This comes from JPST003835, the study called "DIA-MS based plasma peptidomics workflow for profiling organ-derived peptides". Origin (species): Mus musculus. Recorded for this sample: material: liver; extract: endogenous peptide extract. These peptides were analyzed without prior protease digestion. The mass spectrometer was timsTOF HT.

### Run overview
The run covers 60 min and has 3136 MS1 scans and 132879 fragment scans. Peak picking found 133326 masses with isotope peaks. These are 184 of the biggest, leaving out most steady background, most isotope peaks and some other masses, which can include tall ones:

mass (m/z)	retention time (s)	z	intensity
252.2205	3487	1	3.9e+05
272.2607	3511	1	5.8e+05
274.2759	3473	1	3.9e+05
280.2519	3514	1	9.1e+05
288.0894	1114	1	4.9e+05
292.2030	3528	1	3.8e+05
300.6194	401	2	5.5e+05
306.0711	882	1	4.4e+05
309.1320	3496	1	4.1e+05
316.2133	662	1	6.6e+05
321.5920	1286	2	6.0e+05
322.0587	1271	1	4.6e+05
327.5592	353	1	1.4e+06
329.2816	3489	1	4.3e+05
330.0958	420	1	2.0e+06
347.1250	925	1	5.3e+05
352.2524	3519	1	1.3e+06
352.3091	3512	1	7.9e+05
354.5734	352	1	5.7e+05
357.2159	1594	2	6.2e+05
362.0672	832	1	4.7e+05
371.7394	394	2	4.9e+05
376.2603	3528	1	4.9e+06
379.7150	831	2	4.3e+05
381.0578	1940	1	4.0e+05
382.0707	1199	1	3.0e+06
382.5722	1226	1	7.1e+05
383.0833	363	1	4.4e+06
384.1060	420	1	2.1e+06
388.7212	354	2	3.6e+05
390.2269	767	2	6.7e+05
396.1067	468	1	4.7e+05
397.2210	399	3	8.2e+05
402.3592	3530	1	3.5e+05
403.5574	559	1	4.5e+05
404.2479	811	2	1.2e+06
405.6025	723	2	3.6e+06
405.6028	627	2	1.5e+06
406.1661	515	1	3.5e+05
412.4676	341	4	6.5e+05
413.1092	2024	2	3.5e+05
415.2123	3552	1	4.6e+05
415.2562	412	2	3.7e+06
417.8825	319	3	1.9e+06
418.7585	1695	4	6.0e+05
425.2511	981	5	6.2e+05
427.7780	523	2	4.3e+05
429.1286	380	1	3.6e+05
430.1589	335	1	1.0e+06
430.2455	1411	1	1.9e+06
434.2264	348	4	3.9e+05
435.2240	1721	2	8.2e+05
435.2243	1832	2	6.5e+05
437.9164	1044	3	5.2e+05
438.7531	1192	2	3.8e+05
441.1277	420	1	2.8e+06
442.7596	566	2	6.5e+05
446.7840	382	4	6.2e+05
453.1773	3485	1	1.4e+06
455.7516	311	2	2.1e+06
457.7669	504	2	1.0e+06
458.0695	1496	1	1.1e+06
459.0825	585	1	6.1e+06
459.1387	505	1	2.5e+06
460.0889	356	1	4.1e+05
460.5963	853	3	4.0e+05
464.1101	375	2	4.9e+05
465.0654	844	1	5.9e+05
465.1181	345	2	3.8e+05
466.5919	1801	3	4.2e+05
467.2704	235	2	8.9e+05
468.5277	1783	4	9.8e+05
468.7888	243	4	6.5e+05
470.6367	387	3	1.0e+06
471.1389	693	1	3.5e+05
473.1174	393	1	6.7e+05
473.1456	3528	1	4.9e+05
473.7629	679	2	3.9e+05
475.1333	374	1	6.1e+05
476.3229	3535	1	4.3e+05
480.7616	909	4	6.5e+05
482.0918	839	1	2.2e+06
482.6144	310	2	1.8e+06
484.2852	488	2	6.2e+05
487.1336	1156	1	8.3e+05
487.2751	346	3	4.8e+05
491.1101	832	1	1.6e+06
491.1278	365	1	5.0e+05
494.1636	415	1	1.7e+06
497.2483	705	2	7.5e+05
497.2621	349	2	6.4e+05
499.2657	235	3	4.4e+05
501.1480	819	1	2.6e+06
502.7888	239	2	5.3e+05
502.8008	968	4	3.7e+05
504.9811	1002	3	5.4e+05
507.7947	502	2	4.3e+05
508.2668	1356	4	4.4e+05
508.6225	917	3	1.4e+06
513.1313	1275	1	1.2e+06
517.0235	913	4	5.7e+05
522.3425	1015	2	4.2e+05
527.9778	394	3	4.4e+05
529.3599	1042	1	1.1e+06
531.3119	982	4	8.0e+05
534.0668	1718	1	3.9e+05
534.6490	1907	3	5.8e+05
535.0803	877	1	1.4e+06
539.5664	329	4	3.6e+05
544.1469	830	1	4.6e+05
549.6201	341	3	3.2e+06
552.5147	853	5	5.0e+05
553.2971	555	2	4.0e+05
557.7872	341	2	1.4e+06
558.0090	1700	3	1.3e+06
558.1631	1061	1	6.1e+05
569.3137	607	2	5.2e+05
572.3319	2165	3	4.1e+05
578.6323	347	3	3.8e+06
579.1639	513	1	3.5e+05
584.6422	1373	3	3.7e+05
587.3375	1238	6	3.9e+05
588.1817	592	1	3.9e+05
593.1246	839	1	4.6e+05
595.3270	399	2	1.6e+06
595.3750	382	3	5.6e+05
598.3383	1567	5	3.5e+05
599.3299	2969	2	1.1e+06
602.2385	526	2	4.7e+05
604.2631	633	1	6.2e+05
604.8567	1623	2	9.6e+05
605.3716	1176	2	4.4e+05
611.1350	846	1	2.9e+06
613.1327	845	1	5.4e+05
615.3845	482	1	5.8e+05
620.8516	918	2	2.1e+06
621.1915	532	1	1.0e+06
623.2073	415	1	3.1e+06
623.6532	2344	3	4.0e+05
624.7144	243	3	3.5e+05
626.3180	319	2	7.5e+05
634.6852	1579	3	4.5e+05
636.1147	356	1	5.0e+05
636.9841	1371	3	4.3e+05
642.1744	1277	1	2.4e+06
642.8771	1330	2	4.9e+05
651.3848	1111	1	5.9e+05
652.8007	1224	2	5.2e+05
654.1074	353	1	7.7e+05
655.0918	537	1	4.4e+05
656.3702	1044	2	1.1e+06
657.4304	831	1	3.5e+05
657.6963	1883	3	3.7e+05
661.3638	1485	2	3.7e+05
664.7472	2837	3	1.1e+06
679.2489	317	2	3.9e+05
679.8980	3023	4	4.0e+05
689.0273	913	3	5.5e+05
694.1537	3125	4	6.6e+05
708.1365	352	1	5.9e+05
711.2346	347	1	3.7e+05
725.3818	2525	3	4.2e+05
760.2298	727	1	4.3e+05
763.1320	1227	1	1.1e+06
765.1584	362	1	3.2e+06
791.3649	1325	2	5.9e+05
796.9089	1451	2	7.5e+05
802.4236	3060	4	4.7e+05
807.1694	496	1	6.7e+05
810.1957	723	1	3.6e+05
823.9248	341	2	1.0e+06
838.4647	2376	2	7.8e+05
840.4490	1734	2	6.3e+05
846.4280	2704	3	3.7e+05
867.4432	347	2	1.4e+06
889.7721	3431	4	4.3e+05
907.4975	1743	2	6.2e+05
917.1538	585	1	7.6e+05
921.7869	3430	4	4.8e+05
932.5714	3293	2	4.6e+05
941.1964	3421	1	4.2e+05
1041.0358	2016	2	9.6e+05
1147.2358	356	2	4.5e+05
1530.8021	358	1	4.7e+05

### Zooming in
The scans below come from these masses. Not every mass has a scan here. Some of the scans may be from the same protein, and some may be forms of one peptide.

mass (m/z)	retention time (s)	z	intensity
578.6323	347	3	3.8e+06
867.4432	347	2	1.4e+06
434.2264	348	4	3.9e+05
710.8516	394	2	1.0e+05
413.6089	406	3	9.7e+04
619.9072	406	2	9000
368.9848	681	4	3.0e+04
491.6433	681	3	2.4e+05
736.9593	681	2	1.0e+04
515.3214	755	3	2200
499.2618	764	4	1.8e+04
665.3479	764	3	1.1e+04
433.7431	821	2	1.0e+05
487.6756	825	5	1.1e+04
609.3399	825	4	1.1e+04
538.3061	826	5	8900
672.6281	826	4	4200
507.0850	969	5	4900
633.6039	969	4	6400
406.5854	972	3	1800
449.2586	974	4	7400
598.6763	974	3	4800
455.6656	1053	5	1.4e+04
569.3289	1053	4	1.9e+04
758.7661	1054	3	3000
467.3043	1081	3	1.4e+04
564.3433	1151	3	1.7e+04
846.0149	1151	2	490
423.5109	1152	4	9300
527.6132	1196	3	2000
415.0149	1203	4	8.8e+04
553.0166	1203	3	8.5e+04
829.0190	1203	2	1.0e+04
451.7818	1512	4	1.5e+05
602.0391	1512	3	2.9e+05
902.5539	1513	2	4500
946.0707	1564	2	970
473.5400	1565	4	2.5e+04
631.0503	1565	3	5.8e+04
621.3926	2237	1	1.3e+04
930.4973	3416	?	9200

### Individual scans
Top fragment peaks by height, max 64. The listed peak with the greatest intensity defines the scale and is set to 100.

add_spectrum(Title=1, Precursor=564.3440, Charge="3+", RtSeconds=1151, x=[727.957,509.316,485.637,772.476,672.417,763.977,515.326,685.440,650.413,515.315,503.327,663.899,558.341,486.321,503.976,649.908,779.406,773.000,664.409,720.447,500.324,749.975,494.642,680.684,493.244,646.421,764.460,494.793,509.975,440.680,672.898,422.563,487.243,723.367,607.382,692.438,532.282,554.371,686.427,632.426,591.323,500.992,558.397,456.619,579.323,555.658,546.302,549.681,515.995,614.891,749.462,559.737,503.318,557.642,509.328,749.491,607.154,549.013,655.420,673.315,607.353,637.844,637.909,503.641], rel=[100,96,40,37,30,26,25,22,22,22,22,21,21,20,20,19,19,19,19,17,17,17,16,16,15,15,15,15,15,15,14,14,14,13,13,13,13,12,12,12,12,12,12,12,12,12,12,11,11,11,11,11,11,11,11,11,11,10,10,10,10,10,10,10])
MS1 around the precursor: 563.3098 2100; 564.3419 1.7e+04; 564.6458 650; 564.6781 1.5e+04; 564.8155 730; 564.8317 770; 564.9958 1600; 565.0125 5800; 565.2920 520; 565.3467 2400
Call: AYVARLSARPKIKAF
Posterior probability: 90%
Alternative assignments: n/a
Fragment matches: 494.793 b9++; 509.316 y9++; 558.341 p-H2O+++; 607.353 b11++; 663.899 b12++; 686.427 y6-NH3; 720.447 y13-NH3++; 727.957 b13++

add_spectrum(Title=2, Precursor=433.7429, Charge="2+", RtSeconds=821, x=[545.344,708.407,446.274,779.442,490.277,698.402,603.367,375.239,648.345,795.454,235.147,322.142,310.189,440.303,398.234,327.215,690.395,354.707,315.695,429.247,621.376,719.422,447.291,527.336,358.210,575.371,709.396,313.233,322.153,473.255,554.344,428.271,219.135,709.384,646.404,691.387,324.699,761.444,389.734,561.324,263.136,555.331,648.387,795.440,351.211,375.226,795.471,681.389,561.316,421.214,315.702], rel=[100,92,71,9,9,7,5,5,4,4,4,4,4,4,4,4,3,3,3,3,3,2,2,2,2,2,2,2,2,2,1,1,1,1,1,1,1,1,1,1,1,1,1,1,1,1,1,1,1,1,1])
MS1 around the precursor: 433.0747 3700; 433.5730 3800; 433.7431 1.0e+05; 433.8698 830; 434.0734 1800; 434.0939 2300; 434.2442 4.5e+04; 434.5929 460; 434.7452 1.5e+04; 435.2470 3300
Call: SAYVARLS
Posterior probability: 99%
Alternative assignments: n/a
Fragment matches: 219.135 y2; 322.142 b3; 327.215 internal-VAR; 354.707 y6++; 358.210 y3-NH3; 375.239 y3; 421.214 b4; 429.247 y4-NH3; 440.303 internal-VARL; 446.274 y4; 490.277 internal-YVAR; 527.336 y5-H2O; 545.344 y5; 648.345 b6; 690.395 y6-H2O; 691.387 y6-NH3; 708.407 y6; 779.442 y7

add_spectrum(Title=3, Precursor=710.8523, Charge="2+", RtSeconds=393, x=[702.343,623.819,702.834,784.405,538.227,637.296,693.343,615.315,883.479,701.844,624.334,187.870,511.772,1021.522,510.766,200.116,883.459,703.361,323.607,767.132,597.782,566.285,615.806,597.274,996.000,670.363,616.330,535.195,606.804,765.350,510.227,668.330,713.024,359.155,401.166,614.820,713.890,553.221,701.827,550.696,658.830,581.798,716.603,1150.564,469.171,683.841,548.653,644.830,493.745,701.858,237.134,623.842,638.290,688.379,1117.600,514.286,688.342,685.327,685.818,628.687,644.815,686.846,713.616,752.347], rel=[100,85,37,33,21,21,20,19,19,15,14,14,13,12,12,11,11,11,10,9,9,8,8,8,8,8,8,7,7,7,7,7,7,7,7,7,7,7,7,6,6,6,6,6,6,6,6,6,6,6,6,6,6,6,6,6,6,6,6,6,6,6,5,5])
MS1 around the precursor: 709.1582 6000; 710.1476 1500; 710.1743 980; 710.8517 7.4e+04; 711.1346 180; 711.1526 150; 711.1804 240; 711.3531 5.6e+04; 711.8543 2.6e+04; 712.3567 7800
Call: SSPEHVNRPINGN
Posterior probability: 99%
Alternative assignments: n/a
Fragment matches: 237.134 internal-HV; 401.166 b4; 493.745 b9-H2O++; 510.766 y9++; 538.227 b5; 566.285 y10-H2O++; 614.820 y11-H2O++; 615.315 y11-NH3++; 623.819 y11++; 637.296 b6; 644.830 b12++; 658.830 y12-NH3++; 670.363 y6; 701.844 p-H2O++; 702.343 p-NH3++; 784.405 y7; 883.479 y8

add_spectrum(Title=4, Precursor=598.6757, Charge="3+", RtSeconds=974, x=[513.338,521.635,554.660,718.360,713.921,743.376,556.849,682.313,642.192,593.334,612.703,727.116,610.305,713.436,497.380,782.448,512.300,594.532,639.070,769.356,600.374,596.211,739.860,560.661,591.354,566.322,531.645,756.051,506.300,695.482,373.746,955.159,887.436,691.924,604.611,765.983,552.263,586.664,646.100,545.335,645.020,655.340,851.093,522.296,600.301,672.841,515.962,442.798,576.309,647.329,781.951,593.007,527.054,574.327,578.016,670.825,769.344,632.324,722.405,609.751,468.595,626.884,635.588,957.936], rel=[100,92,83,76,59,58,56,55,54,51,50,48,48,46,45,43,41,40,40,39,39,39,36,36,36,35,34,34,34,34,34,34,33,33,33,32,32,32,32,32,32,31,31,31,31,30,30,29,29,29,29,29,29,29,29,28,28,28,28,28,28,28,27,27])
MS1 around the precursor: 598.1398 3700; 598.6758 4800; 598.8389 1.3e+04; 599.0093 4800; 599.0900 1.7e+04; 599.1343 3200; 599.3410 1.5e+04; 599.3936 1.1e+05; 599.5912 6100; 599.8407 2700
Call: ARPKIKAFLSSPEHVN
Posterior probability: 90%
Alternative assignments: n/a
Fragment matches: 513.338 b9++; 556.849 b10++; 591.354 b11-H2O++; 593.007 p-NH3+++; 600.374 b11++; 682.313 y6; 769.344 y7; 781.951 b14++; 782.448 b14++ M+1

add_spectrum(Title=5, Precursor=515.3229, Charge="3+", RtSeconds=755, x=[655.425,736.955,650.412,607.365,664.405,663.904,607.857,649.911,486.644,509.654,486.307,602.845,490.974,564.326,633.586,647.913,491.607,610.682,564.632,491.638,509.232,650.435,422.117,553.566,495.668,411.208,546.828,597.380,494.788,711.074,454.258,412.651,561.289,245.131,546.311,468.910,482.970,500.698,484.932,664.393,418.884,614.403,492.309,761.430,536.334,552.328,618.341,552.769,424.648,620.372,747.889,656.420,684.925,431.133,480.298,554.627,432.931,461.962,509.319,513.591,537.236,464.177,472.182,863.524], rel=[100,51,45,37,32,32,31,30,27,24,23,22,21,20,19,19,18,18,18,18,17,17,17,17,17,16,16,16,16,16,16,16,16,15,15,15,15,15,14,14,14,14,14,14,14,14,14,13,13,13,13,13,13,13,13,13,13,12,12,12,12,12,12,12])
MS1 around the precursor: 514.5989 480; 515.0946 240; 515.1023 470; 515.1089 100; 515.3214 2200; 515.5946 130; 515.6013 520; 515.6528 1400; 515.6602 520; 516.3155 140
Against scan 1, the neutral mass is about 147.06 Da lighter. Recurring here: scan 1's b9++, b11++ and b12++.
Call: AYVARLSARPKIKA
Posterior probability: 90%
Alternative assignments: n/a
Fragment matches: 491.638 y13+++; 494.788 b9++; 509.319 p-H2O+++; 597.380 y11-NH3++; 607.365 b11++; 655.425 y12++; 663.904 b12++; 664.405 b12++ M+1; 736.955 y13++; 761.430 b7

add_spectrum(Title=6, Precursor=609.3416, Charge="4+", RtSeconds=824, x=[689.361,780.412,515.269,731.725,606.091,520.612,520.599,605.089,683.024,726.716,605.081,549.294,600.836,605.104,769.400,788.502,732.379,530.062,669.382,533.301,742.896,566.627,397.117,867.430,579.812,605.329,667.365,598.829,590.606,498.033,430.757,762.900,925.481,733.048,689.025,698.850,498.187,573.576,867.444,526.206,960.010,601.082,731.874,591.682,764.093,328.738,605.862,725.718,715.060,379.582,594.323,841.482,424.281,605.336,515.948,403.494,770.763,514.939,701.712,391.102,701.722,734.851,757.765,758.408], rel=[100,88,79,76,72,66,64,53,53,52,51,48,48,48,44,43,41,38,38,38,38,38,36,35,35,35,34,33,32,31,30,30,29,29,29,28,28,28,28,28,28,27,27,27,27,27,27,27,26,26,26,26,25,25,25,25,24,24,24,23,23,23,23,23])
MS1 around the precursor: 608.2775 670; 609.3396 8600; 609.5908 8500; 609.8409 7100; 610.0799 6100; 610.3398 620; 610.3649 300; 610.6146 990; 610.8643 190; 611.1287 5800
Call: KIKAFLSSPEHVNRPINGNGKQ
Posterior probability: 90%
Alternative assignments: n/a
Fragment matches: 520.612 y14+++; 549.294 y10++; 598.829 y11++; 605.081 p-NH3++++; 605.329 p-NH3++++ M+1; 667.365 y12++; 669.382 b12++; 689.025 y19+++; 701.722 b19+++; 731.725 y20+++; 731.874 y13++; 732.379 y13++ M+1; 780.412 y14++; 788.502 b7; 867.444 y16++

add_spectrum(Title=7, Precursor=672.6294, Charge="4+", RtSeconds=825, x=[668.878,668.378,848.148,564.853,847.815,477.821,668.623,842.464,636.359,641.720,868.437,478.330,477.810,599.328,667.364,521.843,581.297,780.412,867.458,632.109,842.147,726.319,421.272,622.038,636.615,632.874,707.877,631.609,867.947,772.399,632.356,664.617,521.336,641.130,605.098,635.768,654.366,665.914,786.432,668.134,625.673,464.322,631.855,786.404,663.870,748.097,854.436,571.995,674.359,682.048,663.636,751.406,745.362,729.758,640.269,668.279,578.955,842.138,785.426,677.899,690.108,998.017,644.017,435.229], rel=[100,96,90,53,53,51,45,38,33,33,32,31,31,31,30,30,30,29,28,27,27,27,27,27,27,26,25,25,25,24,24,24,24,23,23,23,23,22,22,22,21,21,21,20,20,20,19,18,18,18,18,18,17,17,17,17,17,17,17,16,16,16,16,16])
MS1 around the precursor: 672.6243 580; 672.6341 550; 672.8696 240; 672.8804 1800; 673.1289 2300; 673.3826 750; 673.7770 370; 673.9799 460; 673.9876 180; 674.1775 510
Call: RPKIKAFLSSPEHVNRPINGNGKQ
Posterior probability: 90%
Alternative assignments: n/a
Fragment matches: 435.229 internal-FLSS; 477.821 b8++; 521.336 b9++; 564.853 b10++; 667.364 y12++; 668.134 p-H2O++++; 668.378 p-NH3++++; 668.623 p-NH3++++ M+1; 668.878 p-NH3++++ M+2; 677.899 b12++; 748.097 b20+++; 780.412 y14++; 847.815 b23+++; 848.148 b23+++ M+1

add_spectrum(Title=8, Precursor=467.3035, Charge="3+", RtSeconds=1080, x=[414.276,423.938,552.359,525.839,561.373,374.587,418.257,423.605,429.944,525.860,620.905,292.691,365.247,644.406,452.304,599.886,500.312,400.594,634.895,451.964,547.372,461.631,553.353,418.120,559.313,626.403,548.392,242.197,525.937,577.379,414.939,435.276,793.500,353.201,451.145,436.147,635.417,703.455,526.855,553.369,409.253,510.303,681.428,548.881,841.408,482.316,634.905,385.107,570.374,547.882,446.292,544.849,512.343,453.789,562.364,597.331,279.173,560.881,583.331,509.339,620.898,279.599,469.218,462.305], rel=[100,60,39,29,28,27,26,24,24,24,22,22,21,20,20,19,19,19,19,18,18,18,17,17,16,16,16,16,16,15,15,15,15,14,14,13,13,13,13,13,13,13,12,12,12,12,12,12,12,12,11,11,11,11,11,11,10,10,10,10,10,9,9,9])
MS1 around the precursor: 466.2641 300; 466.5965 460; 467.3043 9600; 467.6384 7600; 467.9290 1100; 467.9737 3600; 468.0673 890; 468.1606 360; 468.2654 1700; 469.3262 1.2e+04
Call: RLSARPKIKAFL
Posterior probability: 90%
Alternative assignments: n/a
Fragment matches: 242.197 a2; 279.173 y2; 292.691 b5++; 461.631 p-NH3+++; 525.839 b9++; 552.359 b10-H2O++; 561.373 b10++; 626.403 b11-NH3++; 634.905 b11++; 681.428 b6

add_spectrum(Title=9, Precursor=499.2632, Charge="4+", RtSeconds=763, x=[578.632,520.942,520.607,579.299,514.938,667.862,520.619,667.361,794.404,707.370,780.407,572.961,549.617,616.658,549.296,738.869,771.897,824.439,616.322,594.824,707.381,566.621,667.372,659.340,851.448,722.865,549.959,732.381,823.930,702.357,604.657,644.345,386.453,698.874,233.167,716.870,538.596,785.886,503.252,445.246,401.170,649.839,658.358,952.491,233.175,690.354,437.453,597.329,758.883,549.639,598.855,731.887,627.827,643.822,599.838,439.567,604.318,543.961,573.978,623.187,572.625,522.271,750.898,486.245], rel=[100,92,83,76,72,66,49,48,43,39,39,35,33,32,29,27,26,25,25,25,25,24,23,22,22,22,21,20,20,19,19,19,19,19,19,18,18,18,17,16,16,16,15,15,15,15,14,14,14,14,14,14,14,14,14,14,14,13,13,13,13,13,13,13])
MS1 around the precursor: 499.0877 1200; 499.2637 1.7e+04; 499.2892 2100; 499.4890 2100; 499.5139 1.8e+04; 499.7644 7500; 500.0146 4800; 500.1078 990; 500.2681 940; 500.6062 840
Against scan 6, this peptide measures about 440.31 Da lighter. The peaks in common include scan 6's y10++, y12++, y13++, y14++ and y14+++.
Call: FLSSPEHVNRPINGNGKQ
Posterior probability: 99%
Alternative assignments: n/a
Fragment matches: 233.167 a2; 401.170 internal-SSPE; 445.246 y12+++; 503.252 y5; 520.607 y14+++; 520.942 y14+++ M+1; 549.296 y10++; 549.617 y15+++; 578.632 y16+++; 616.322 y17+++; 616.658 b17+++; 667.361 y12++; 667.862 y12++ M+1; 722.865 y13-H2O++; 731.887 y13++; 771.897 y14-NH3++; 780.407 y14++; 823.930 y15++

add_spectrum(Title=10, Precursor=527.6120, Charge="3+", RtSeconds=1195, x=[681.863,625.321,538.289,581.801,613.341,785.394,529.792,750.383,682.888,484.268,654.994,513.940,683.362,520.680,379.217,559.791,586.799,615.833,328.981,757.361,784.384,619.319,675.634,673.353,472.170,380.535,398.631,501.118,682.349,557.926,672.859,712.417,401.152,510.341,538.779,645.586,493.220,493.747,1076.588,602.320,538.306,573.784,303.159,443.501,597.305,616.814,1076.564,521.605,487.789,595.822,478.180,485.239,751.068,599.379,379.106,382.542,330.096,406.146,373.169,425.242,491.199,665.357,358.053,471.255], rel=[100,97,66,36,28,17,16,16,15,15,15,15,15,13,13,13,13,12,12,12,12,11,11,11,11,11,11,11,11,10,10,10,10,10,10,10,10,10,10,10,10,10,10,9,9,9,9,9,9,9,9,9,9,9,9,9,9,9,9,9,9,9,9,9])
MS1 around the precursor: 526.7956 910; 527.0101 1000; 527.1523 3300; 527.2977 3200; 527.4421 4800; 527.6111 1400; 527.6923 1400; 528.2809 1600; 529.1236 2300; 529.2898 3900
Call: AFLSSPEHVNRPIN
Posterior probability: 99%
Alternative assignments: n/a
Fragment matches: 425.242 y7++; 521.605 p-H2O+++; 538.289 y9++; 581.801 y10++; 613.341 y5; 616.814 y11-NH3++; 625.321 y11++; 672.859 y12-H2O++; 673.353 y12-NH3++; 681.863 y12++; 712.417 y6

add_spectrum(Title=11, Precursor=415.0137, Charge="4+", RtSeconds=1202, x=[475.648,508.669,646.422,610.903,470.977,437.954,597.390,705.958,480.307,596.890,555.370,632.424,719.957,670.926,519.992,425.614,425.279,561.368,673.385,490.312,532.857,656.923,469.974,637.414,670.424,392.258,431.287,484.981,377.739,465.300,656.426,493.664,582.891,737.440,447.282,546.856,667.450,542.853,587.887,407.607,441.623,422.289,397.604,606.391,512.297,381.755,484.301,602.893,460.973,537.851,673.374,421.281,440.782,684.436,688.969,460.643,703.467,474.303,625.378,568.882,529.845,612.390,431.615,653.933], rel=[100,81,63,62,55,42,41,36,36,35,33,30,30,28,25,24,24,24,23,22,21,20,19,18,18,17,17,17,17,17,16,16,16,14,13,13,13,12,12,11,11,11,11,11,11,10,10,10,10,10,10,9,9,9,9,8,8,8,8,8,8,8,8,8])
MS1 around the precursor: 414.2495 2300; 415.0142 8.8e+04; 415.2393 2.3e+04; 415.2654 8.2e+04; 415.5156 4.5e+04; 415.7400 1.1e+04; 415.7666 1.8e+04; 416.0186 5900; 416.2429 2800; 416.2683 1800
Call: VARLSARPKIKAFLS
Posterior probability: 99%
Alternative assignments: n/a
Fragment matches: 377.739 b7++; 407.607 b11+++; 422.289 b4-H2O; 431.287 b12+++; 480.307 b13+++; 490.312 b9++; 519.992 y14+++; 537.851 b10-H2O++; 546.856 b10++; 610.903 b11++; 637.414 b12-H2O++; 646.422 b12++; 719.957 b13++; 737.440 b7-NH3

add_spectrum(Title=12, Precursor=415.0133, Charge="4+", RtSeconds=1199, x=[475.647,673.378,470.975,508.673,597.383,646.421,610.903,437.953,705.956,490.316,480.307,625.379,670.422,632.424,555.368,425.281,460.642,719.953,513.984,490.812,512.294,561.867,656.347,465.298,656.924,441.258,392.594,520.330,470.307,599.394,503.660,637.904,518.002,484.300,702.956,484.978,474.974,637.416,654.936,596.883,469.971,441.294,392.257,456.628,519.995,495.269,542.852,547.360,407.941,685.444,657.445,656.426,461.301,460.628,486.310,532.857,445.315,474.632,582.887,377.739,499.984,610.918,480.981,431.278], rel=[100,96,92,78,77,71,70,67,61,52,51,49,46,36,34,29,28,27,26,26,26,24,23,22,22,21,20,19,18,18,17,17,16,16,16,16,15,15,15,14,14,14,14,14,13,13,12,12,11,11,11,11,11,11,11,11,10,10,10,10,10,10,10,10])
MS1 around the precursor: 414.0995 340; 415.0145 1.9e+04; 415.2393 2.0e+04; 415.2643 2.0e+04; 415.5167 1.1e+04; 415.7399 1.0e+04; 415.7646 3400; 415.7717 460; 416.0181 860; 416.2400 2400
The same precursor as scan 11 and at about the same time. Recurring here: that scan's b7++, b9++, b11++, b12++, b12+++, b13++, b13+++ and y14+++.
Call: VARLSARPKIKAFLS
Posterior probability: 99%
Alternative assignments: n/a
Fragment matches: 377.739 b7++; 431.278 b12+++; 480.307 b13+++; 490.316 b9++; 518.002 b14+++; 519.995 y14+++; 520.330 y14+++ M+1; 610.903 b11++; 637.416 b12-H2O++; 637.904 b12-NH3++; 646.421 b12++; 685.444 internal-PKIKAF; 719.953 b13++

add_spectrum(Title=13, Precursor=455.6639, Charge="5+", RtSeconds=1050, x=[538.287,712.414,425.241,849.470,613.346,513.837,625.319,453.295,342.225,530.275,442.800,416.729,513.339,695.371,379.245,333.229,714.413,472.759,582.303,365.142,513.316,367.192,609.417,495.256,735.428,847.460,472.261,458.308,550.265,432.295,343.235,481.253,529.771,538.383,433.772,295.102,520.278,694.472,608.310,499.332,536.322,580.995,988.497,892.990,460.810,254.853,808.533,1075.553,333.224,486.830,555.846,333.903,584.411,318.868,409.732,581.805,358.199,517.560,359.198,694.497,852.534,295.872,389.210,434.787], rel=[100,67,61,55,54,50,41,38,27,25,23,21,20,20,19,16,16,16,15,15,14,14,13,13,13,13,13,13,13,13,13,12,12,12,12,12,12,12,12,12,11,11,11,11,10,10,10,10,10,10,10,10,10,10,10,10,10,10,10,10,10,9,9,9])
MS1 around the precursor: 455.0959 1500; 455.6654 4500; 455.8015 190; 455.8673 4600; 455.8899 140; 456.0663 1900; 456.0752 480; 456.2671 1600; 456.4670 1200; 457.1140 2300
Compared with scan 10, the neutral mass is about 693.47 Da heavier. Recurring here: that scan's y5, y6, y7++, y9++, y10++ and y11++.
Call: ARPKIKAFLSSPEHVNRPIN
Posterior probability: 90%
Alternative assignments: n/a
Fragment matches: 359.198 y9+++; 416.729 y7-NH3++; 425.241 y7++; 453.295 b4; 481.253 y8-NH3++; 513.339 b9++; 529.771 y9-NH3++; 538.287 y9++; 581.805 y10++; 613.346 y5; 625.319 y11++; 694.472 b6; 712.414 y6; 849.470 y7; 1075.553 y9

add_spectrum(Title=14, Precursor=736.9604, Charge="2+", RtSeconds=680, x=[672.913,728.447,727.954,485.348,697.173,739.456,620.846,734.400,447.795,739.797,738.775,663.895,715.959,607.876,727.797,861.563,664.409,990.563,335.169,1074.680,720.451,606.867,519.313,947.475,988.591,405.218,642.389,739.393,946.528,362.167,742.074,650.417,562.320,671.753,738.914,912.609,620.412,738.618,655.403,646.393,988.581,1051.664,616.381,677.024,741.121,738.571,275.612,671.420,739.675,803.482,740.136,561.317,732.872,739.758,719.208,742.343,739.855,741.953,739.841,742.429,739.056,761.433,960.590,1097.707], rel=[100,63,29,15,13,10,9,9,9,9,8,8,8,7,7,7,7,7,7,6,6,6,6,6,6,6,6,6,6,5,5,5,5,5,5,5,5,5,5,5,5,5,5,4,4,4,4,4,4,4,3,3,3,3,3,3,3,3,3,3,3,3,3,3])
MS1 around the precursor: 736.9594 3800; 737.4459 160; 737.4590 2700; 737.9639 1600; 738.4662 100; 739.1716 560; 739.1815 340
Call: AYVARLSARPKIK
Posterior probability: 90%
Alternative assignments: n/a
Fragment matches: 405.218 b4; 447.795 y8-H2O++; 485.348 y4; 561.317 b5; 655.403 b12-NH3++; 663.895 b12++; 727.954 p-H2O++; 728.447 p-NH3++; 761.433 b7; 912.609 y8; 988.581 b9; 1051.664 y9-NH3

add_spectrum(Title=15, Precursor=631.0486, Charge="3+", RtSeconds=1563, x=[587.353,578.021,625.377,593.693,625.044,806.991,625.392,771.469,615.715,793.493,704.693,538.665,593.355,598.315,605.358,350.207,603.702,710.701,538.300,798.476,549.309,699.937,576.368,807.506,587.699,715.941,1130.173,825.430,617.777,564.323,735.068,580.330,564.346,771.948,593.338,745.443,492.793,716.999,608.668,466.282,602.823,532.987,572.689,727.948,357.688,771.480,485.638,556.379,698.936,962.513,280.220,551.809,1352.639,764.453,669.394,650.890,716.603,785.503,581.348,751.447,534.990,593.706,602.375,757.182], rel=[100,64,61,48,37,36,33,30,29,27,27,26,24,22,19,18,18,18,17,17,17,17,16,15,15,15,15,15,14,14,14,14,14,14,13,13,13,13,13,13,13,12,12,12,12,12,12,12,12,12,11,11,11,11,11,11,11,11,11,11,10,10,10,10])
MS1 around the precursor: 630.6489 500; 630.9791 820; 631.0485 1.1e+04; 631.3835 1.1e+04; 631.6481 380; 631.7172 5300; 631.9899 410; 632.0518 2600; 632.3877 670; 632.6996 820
Relative to scan 8, this peptide measures about 491.24 Da heavier. Shifted by that mass, divided by the ion's charge: scan 8's b5++ to 538.300 (b10++ here), b9++ to 771.469 (b14++ here), b10++ to 806.991 (b15++ here).
Call: SAYVARLSARPKIKAFL
Posterior probability: 90%
Alternative assignments: n/a
Fragment matches: 350.207 y3; 538.300 b10++; 625.044 p-H2O+++; 625.377 p-NH3+++; 650.890 b12++; 771.469 b14++; 785.503 y14++; 798.476 b15-NH3++; 806.991 b15++

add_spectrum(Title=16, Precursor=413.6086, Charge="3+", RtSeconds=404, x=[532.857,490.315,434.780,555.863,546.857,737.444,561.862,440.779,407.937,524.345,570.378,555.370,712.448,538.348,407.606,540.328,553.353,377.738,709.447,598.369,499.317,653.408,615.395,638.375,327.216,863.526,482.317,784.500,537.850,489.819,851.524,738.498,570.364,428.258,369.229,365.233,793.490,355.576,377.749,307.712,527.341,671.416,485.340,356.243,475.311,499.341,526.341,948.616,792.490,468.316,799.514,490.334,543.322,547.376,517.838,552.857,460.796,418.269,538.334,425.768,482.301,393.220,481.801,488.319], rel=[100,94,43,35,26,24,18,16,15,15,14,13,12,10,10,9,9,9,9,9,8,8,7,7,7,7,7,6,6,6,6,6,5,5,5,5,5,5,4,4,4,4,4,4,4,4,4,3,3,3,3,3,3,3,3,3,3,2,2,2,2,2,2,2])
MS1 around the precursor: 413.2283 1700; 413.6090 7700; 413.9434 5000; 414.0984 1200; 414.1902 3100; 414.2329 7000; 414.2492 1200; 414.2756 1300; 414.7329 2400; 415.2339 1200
Against scan 14, this peptide measures about 234.10 Da lighter. Shared peaks include scan 14's y4. Shifted by that mass, divided by the ion's charge: scan 14's b5 to 327.216 (b3 here), b12++ to 546.857 (b10++ here).
Call: VARLSARPKIK
Posterior probability: 99%
Alternative assignments: n/a
Fragment matches: 327.216 b3; 369.229 b7-NH3++; 377.738 b7++; 407.606 p-H2O+++; 407.937 p-NH3+++; 468.316 y4-NH3; 481.801 b9-NH3++; 482.301 b9-NH3++ M+1; 485.340 y4; 490.315 b9++; 526.341 y9-NH3++; 537.850 b10-H2O++; 538.334 b10-NH3++; 546.857 b10++; 561.862 y10-NH3++; 570.378 y10++; 598.369 b6; 737.444 b7-NH3; 799.514 y7; 851.524 b8

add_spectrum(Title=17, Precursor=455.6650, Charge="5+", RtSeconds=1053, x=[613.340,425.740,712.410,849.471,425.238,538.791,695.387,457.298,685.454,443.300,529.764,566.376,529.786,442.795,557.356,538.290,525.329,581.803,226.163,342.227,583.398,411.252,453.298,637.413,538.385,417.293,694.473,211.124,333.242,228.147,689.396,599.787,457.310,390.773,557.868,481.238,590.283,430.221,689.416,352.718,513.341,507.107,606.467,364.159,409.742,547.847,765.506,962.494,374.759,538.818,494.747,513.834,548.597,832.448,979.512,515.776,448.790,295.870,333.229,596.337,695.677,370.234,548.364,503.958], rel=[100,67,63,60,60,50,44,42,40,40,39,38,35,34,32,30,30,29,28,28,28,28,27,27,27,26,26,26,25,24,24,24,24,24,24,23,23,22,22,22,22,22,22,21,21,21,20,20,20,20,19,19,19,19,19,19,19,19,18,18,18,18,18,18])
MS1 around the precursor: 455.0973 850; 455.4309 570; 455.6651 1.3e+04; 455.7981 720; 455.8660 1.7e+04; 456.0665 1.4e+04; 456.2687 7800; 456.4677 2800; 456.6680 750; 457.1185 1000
Same precursor as scan 13 and at about the same time. Recurring here: that scan's b6, b9++, y5, y6, y7, y7++, y9++ and y10++.
Call: ARPKIKAFLSSPEHVNRPIN
Posterior probability: 99%
Alternative assignments: n/a
Fragment matches: 228.147 b2; 425.238 y7++; 453.298 b4; 481.238 y8-NH3++; 513.341 b9++; 529.764 y9-NH3++; 538.290 y9++; 538.385 a5; 547.847 b10-H2O++; 548.364 b5-H2O; 566.376 b5; 581.803 y10++; 613.340 y5; 694.473 b6; 695.387 y6-NH3; 712.410 y6; 765.506 b7; 832.448 y7-NH3; 849.471 y7

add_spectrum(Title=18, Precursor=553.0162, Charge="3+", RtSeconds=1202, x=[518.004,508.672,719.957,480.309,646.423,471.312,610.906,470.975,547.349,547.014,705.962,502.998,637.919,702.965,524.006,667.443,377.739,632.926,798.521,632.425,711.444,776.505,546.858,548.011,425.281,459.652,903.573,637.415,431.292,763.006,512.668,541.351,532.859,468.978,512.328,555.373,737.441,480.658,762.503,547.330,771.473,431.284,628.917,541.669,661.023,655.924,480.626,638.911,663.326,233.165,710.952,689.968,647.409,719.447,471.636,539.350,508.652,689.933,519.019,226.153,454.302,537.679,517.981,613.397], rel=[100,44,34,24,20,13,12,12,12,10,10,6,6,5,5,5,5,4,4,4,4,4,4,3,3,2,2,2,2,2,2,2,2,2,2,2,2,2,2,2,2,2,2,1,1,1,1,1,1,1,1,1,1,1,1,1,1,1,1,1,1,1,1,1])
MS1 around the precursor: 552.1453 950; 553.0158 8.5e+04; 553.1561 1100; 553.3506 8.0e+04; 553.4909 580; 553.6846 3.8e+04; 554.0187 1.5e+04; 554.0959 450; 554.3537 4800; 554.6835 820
Same neutral mass as scan 11, at another charge and at about the same time. The peaks in common include that scan's b7++, b10++, b11++, b12++ and b13++.
Call: VARLSARPKIKAFLS
Posterior probability: 90%
Alternative assignments: n/a
Fragment matches: 377.739 b7++; 546.858 b10++; 547.014 p-H2O+++; 547.330 y5-H2O; 547.349 p-NH3+++; 610.906 b11++; 637.415 b12-H2O++; 637.919 b12-NH3++; 646.423 b12++; 710.952 b13-H2O++; 711.444 b13-NH3++; 719.957 b13++; 737.441 b7-NH3; 776.505 b14++; 903.573 y8

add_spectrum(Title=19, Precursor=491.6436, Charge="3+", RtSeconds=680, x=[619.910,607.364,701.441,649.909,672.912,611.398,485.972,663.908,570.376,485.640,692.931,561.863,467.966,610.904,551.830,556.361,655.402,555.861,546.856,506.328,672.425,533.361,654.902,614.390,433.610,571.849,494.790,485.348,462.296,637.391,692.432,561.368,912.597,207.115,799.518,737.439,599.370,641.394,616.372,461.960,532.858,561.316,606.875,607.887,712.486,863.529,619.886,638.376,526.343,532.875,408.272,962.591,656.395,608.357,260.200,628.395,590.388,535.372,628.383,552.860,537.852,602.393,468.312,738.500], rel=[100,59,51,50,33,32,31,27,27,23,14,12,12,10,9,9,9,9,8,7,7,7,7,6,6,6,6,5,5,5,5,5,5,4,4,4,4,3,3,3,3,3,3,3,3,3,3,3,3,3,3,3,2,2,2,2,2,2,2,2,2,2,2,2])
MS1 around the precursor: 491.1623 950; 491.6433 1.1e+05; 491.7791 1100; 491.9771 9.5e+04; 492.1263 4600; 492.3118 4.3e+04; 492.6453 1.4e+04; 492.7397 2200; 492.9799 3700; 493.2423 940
The same neutral mass as scan 14, at another charge and at about the same time. Shared peaks include that scan's b5, b12++, y4 and y8.
Call: AYVARLSARPKIK
Posterior probability: 99%
Alternative assignments: n/a
Fragment matches: 207.115 a2; 260.200 y2; 467.966 y12+++; 485.348 y4; 485.640 p-H2O+++; 485.972 p-NH3+++; 494.790 b9++; 526.343 y9-NH3++; 561.316 b5; 561.368 y10-H2O++; 561.863 y10-NH3++; 570.376 y10++; 607.364 b11++; 610.904 y11-H2O++; 611.398 y11-NH3++; 619.910 y11++; 654.902 b12-H2O++; 655.402 b12-H2O++ M+1; 656.395 b6-H2O; 663.908 b12++; 692.432 y12-H2O++; 692.931 y12-NH3++; 701.441 y12++; 712.486 y6; 799.518 y7; 912.597 y8

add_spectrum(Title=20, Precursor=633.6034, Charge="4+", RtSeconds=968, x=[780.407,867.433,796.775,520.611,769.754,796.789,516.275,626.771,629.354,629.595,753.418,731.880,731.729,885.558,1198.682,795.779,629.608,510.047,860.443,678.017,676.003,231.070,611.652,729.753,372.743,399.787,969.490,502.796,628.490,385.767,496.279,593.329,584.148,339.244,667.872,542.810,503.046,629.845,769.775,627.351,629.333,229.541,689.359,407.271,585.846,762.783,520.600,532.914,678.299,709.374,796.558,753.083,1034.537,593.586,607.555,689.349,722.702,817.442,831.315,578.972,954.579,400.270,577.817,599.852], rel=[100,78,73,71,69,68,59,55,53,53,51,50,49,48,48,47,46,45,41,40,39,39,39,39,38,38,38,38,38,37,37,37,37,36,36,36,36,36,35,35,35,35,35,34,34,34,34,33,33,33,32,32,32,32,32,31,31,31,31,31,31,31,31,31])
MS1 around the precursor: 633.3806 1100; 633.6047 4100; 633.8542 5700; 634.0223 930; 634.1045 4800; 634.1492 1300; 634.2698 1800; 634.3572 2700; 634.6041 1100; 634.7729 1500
Against scan 6, the neutral mass is about 97.05 Da heavier. Recurring here: that scan's y13++, y14++, y14+++, y16++ and y20+++. Moved by the same mass: that scan's b7 to 885.558 (b8 here).
Call: PKIKAFLSSPEHVNRPINGNGKQ
Posterior probability: 90%
Alternative assignments: n/a
Fragment matches: 339.244 b3; 520.611 y14+++; 599.852 b11++; 629.354 p-NH3++++; 629.608 p-NH3++++ M+1; 731.729 y20+++; 731.880 y13++; 753.083 b21+++; 753.418 b21+++ M+1; 780.407 y14++; 795.779 b22+++; 867.433 y16++; 885.558 b8; 954.579 b9-H2O; 1198.682 b11

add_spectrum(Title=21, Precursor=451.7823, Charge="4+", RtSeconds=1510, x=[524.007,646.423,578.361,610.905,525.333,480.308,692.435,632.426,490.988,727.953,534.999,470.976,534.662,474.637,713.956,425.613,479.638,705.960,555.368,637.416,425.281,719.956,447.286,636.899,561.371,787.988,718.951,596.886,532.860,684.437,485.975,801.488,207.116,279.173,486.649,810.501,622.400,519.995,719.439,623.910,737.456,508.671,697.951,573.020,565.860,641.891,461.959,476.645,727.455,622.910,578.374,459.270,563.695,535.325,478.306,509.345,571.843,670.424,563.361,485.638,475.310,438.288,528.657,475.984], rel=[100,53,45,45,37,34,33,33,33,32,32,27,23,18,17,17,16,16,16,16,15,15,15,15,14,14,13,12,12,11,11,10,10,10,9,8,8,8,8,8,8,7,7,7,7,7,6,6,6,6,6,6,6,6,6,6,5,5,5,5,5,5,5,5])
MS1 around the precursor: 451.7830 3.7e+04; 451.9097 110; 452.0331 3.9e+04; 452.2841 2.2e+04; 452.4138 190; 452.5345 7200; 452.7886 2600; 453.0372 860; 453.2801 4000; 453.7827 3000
Call: AYVARLSARPKIKAFL
Posterior probability: 99%
Alternative assignments: n/a
Fragment matches: 207.116 a2; 279.173 y2; 447.286 p-H2O++++; 478.306 y4; 485.638 b13+++; 490.988 y13+++; 524.007 y14+++; 565.860 y10++; 578.361 y15+++; 622.400 y11++; 718.951 b13-H2O++; 719.439 b13-NH3++; 727.455 y13-NH3++; 727.953 b13++

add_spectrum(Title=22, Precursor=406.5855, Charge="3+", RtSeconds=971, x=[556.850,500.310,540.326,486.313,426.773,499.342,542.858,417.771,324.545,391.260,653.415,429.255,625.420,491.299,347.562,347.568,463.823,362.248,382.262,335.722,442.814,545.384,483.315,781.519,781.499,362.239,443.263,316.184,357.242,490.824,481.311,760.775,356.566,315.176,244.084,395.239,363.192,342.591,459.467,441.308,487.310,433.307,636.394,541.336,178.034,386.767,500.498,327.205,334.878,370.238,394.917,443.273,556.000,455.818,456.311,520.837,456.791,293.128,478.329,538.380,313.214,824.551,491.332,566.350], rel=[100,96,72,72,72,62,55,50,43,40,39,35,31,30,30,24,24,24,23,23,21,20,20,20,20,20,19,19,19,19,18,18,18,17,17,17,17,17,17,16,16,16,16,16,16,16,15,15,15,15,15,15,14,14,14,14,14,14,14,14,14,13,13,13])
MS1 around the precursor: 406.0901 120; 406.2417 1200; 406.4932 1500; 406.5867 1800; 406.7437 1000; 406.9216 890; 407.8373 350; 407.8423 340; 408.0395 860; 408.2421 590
Compared with scan 12, the neutral mass is about 439.29 Da lighter. Moved by the same mass, divided by the ion's charge: scan 12's b11++ to 391.260 (b7++ here), b12++ to 426.773 (b8++ here), b13++ to 500.310 (b9++ here).
Call: SARPKIKAFLS
Posterior probability: 99%
Alternative assignments: n/a
Fragment matches: 315.176 b3; 327.205 b6++; 391.260 b7++; 417.771 b8-H2O++; 426.773 b8++; 443.273 y8-H2O++; 491.299 b9-H2O++; 500.310 b9++; 540.326 b5; 556.850 b10++; 636.394 b6-NH3; 653.415 b6; 781.499 b7

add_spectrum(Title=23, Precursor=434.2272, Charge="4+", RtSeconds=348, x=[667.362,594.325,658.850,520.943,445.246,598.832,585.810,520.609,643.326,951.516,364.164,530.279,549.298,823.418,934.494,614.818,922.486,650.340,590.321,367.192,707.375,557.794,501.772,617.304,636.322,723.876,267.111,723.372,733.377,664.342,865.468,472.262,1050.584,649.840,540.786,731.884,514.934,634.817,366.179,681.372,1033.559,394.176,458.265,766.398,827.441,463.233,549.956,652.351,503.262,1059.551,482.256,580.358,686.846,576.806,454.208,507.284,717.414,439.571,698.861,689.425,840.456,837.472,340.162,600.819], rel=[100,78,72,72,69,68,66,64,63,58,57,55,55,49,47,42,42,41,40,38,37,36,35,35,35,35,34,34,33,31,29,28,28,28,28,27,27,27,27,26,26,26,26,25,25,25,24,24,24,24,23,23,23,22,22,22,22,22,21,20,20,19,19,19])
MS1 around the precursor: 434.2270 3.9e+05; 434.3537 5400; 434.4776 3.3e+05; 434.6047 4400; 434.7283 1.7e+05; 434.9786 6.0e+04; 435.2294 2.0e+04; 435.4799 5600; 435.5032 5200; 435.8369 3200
Compared with scan 9, the neutral mass is about 260.14 Da lighter. Shared peaks include scan 9's y5, y10++, y12++, y12+++, y13++ and y14+++.
Call: SSPEHVNRPINGNGKQ
Posterior probability: 99%
Alternative assignments: n/a
Fragment matches: 364.164 internal-PEH; 366.179 internal-EHV; 445.246 y12+++; 463.233 internal-PEHV; 503.262 y5; 507.284 internal-HVNR; 520.609 y14+++; 520.943 y14+++ M+1; 540.786 y10-NH3++; 549.298 y10++; 590.321 y11-NH3++; 598.832 y11++; 617.304 y6; 658.850 y12-NH3++; 667.362 y12++; 723.372 y13-NH3++; 723.876 y13-NH3++ M+1; 731.884 y13++; 733.377 internal-PEHVNR; 827.441 y8

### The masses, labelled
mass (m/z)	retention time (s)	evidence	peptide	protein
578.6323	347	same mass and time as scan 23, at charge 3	SSPEHVNRPINGNGKQ	Gstp1 (or a close relative)
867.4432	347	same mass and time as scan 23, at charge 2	SSPEHVNRPINGNGKQ	Gstp1 (or a close relative)
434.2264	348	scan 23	SSPEHVNRPINGNGKQ	Gstp1 (or a close relative)
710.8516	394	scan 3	SSPEHVNRPINGN	Gstp1 (or a close relative)
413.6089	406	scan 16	VARLSARPKIK	Gstp1 (or a close relative)
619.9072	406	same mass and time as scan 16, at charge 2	VARLSARPKIK	Gstp1 (or a close relative)
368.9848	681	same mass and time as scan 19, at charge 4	AYVARLSARPKIK	Gstp1 (or a close relative)
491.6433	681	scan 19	AYVARLSARPKIK	Gstp1 (or a close relative)
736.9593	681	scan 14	AYVARLSARPKIK	Gstp1 (or a close relative)
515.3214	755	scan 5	AYVARLSARPKIKA	Gstp1 (or a close relative)
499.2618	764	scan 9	FLSSPEHVNRPINGNGKQ	Gstp1 (or a close relative)
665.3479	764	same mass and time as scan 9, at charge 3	FLSSPEHVNRPINGNGKQ	Gstp1 (or a close relative)
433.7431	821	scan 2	SAYVARLS	Gstp1 (or a close relative)
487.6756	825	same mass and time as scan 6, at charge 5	KIKAFLSSPEHVNRPINGNGKQ	Gstp1 (or a close relative)
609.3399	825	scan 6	KIKAFLSSPEHVNRPINGNGKQ	Gstp1 (or a close relative)
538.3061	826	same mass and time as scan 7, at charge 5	RPKIKAFLSSPEHVNRPINGNGKQ	Gstp1 (or a close relative)
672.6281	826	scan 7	RPKIKAFLSSPEHVNRPINGNGKQ	Gstp1 (or a close relative)
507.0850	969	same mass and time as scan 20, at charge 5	PKIKAFLSSPEHVNRPINGNGKQ	Gstp1 (or a close relative)
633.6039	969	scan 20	PKIKAFLSSPEHVNRPINGNGKQ	Gstp1 (or a close relative)
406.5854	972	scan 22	SARPKIKAFLS	Gstp1 (or a close relative)
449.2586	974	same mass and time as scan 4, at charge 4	ARPKIKAFLSSPEHVN	Gstp1 (or a close relative)
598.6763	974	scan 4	ARPKIKAFLSSPEHVN	Gstp1 (or a close relative)
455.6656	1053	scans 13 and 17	ARPKIKAFLSSPEHVNRPIN	Gstp1 (or a close relative)
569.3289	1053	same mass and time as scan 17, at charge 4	ARPKIKAFLSSPEHVNRPIN	Gstp1 (or a close relative)
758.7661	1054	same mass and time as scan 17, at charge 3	ARPKIKAFLSSPEHVNRPIN	Gstp1 (or a close relative)
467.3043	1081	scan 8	RLSARPKIKAFL	Gstp1 (or a close relative)
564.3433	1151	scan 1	AYVARLSARPKIKAF	Gstp1 (or a close relative)
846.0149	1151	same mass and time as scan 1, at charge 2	AYVARLSARPKIKAF	Gstp1 (or a close relative)
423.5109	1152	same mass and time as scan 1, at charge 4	AYVARLSARPKIKAF	Gstp1 (or a close relative)
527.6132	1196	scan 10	AFLSSPEHVNRPIN	Gstp1 (or a close relative)
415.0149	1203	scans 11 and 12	VARLSARPKIKAFLS	Gstp1 (or a close relative)
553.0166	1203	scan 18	VARLSARPKIKAFLS	Gstp1 (or a close relative)
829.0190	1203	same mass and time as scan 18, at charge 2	VARLSARPKIKAFLS	Gstp1 (or a close relative)
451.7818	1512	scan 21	AYVARLSARPKIKAFL	Gstp1 (or a close relative)
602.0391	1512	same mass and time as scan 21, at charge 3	AYVARLSARPKIKAFL	Gstp1 (or a close relative)
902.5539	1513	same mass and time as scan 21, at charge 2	AYVARLSARPKIKAFL	Gstp1 (or a close relative)
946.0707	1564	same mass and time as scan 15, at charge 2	SAYVARLSARPKIKAFL	Gstp1 (or a close relative)
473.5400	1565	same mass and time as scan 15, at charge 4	SAYVARLSARPKIKAFL	Gstp1 (or a close relative)
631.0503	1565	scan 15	SAYVARLSARPKIKAFL	Gstp1 (or a close relative)
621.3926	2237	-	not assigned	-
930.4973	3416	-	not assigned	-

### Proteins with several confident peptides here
- Scans 1, 2, 3, 4, 5, 6, 7, 8, 9, 10, 11, 12, 13, 14, 15, 16, 17, 18, 19, 20, 21, 22 and 23: 19 peptides of Glutathione S-transferase P 1 (Gstp1, P19157). These scans cover residues 178-210 of its 210 residues. Each could also come from a close relative.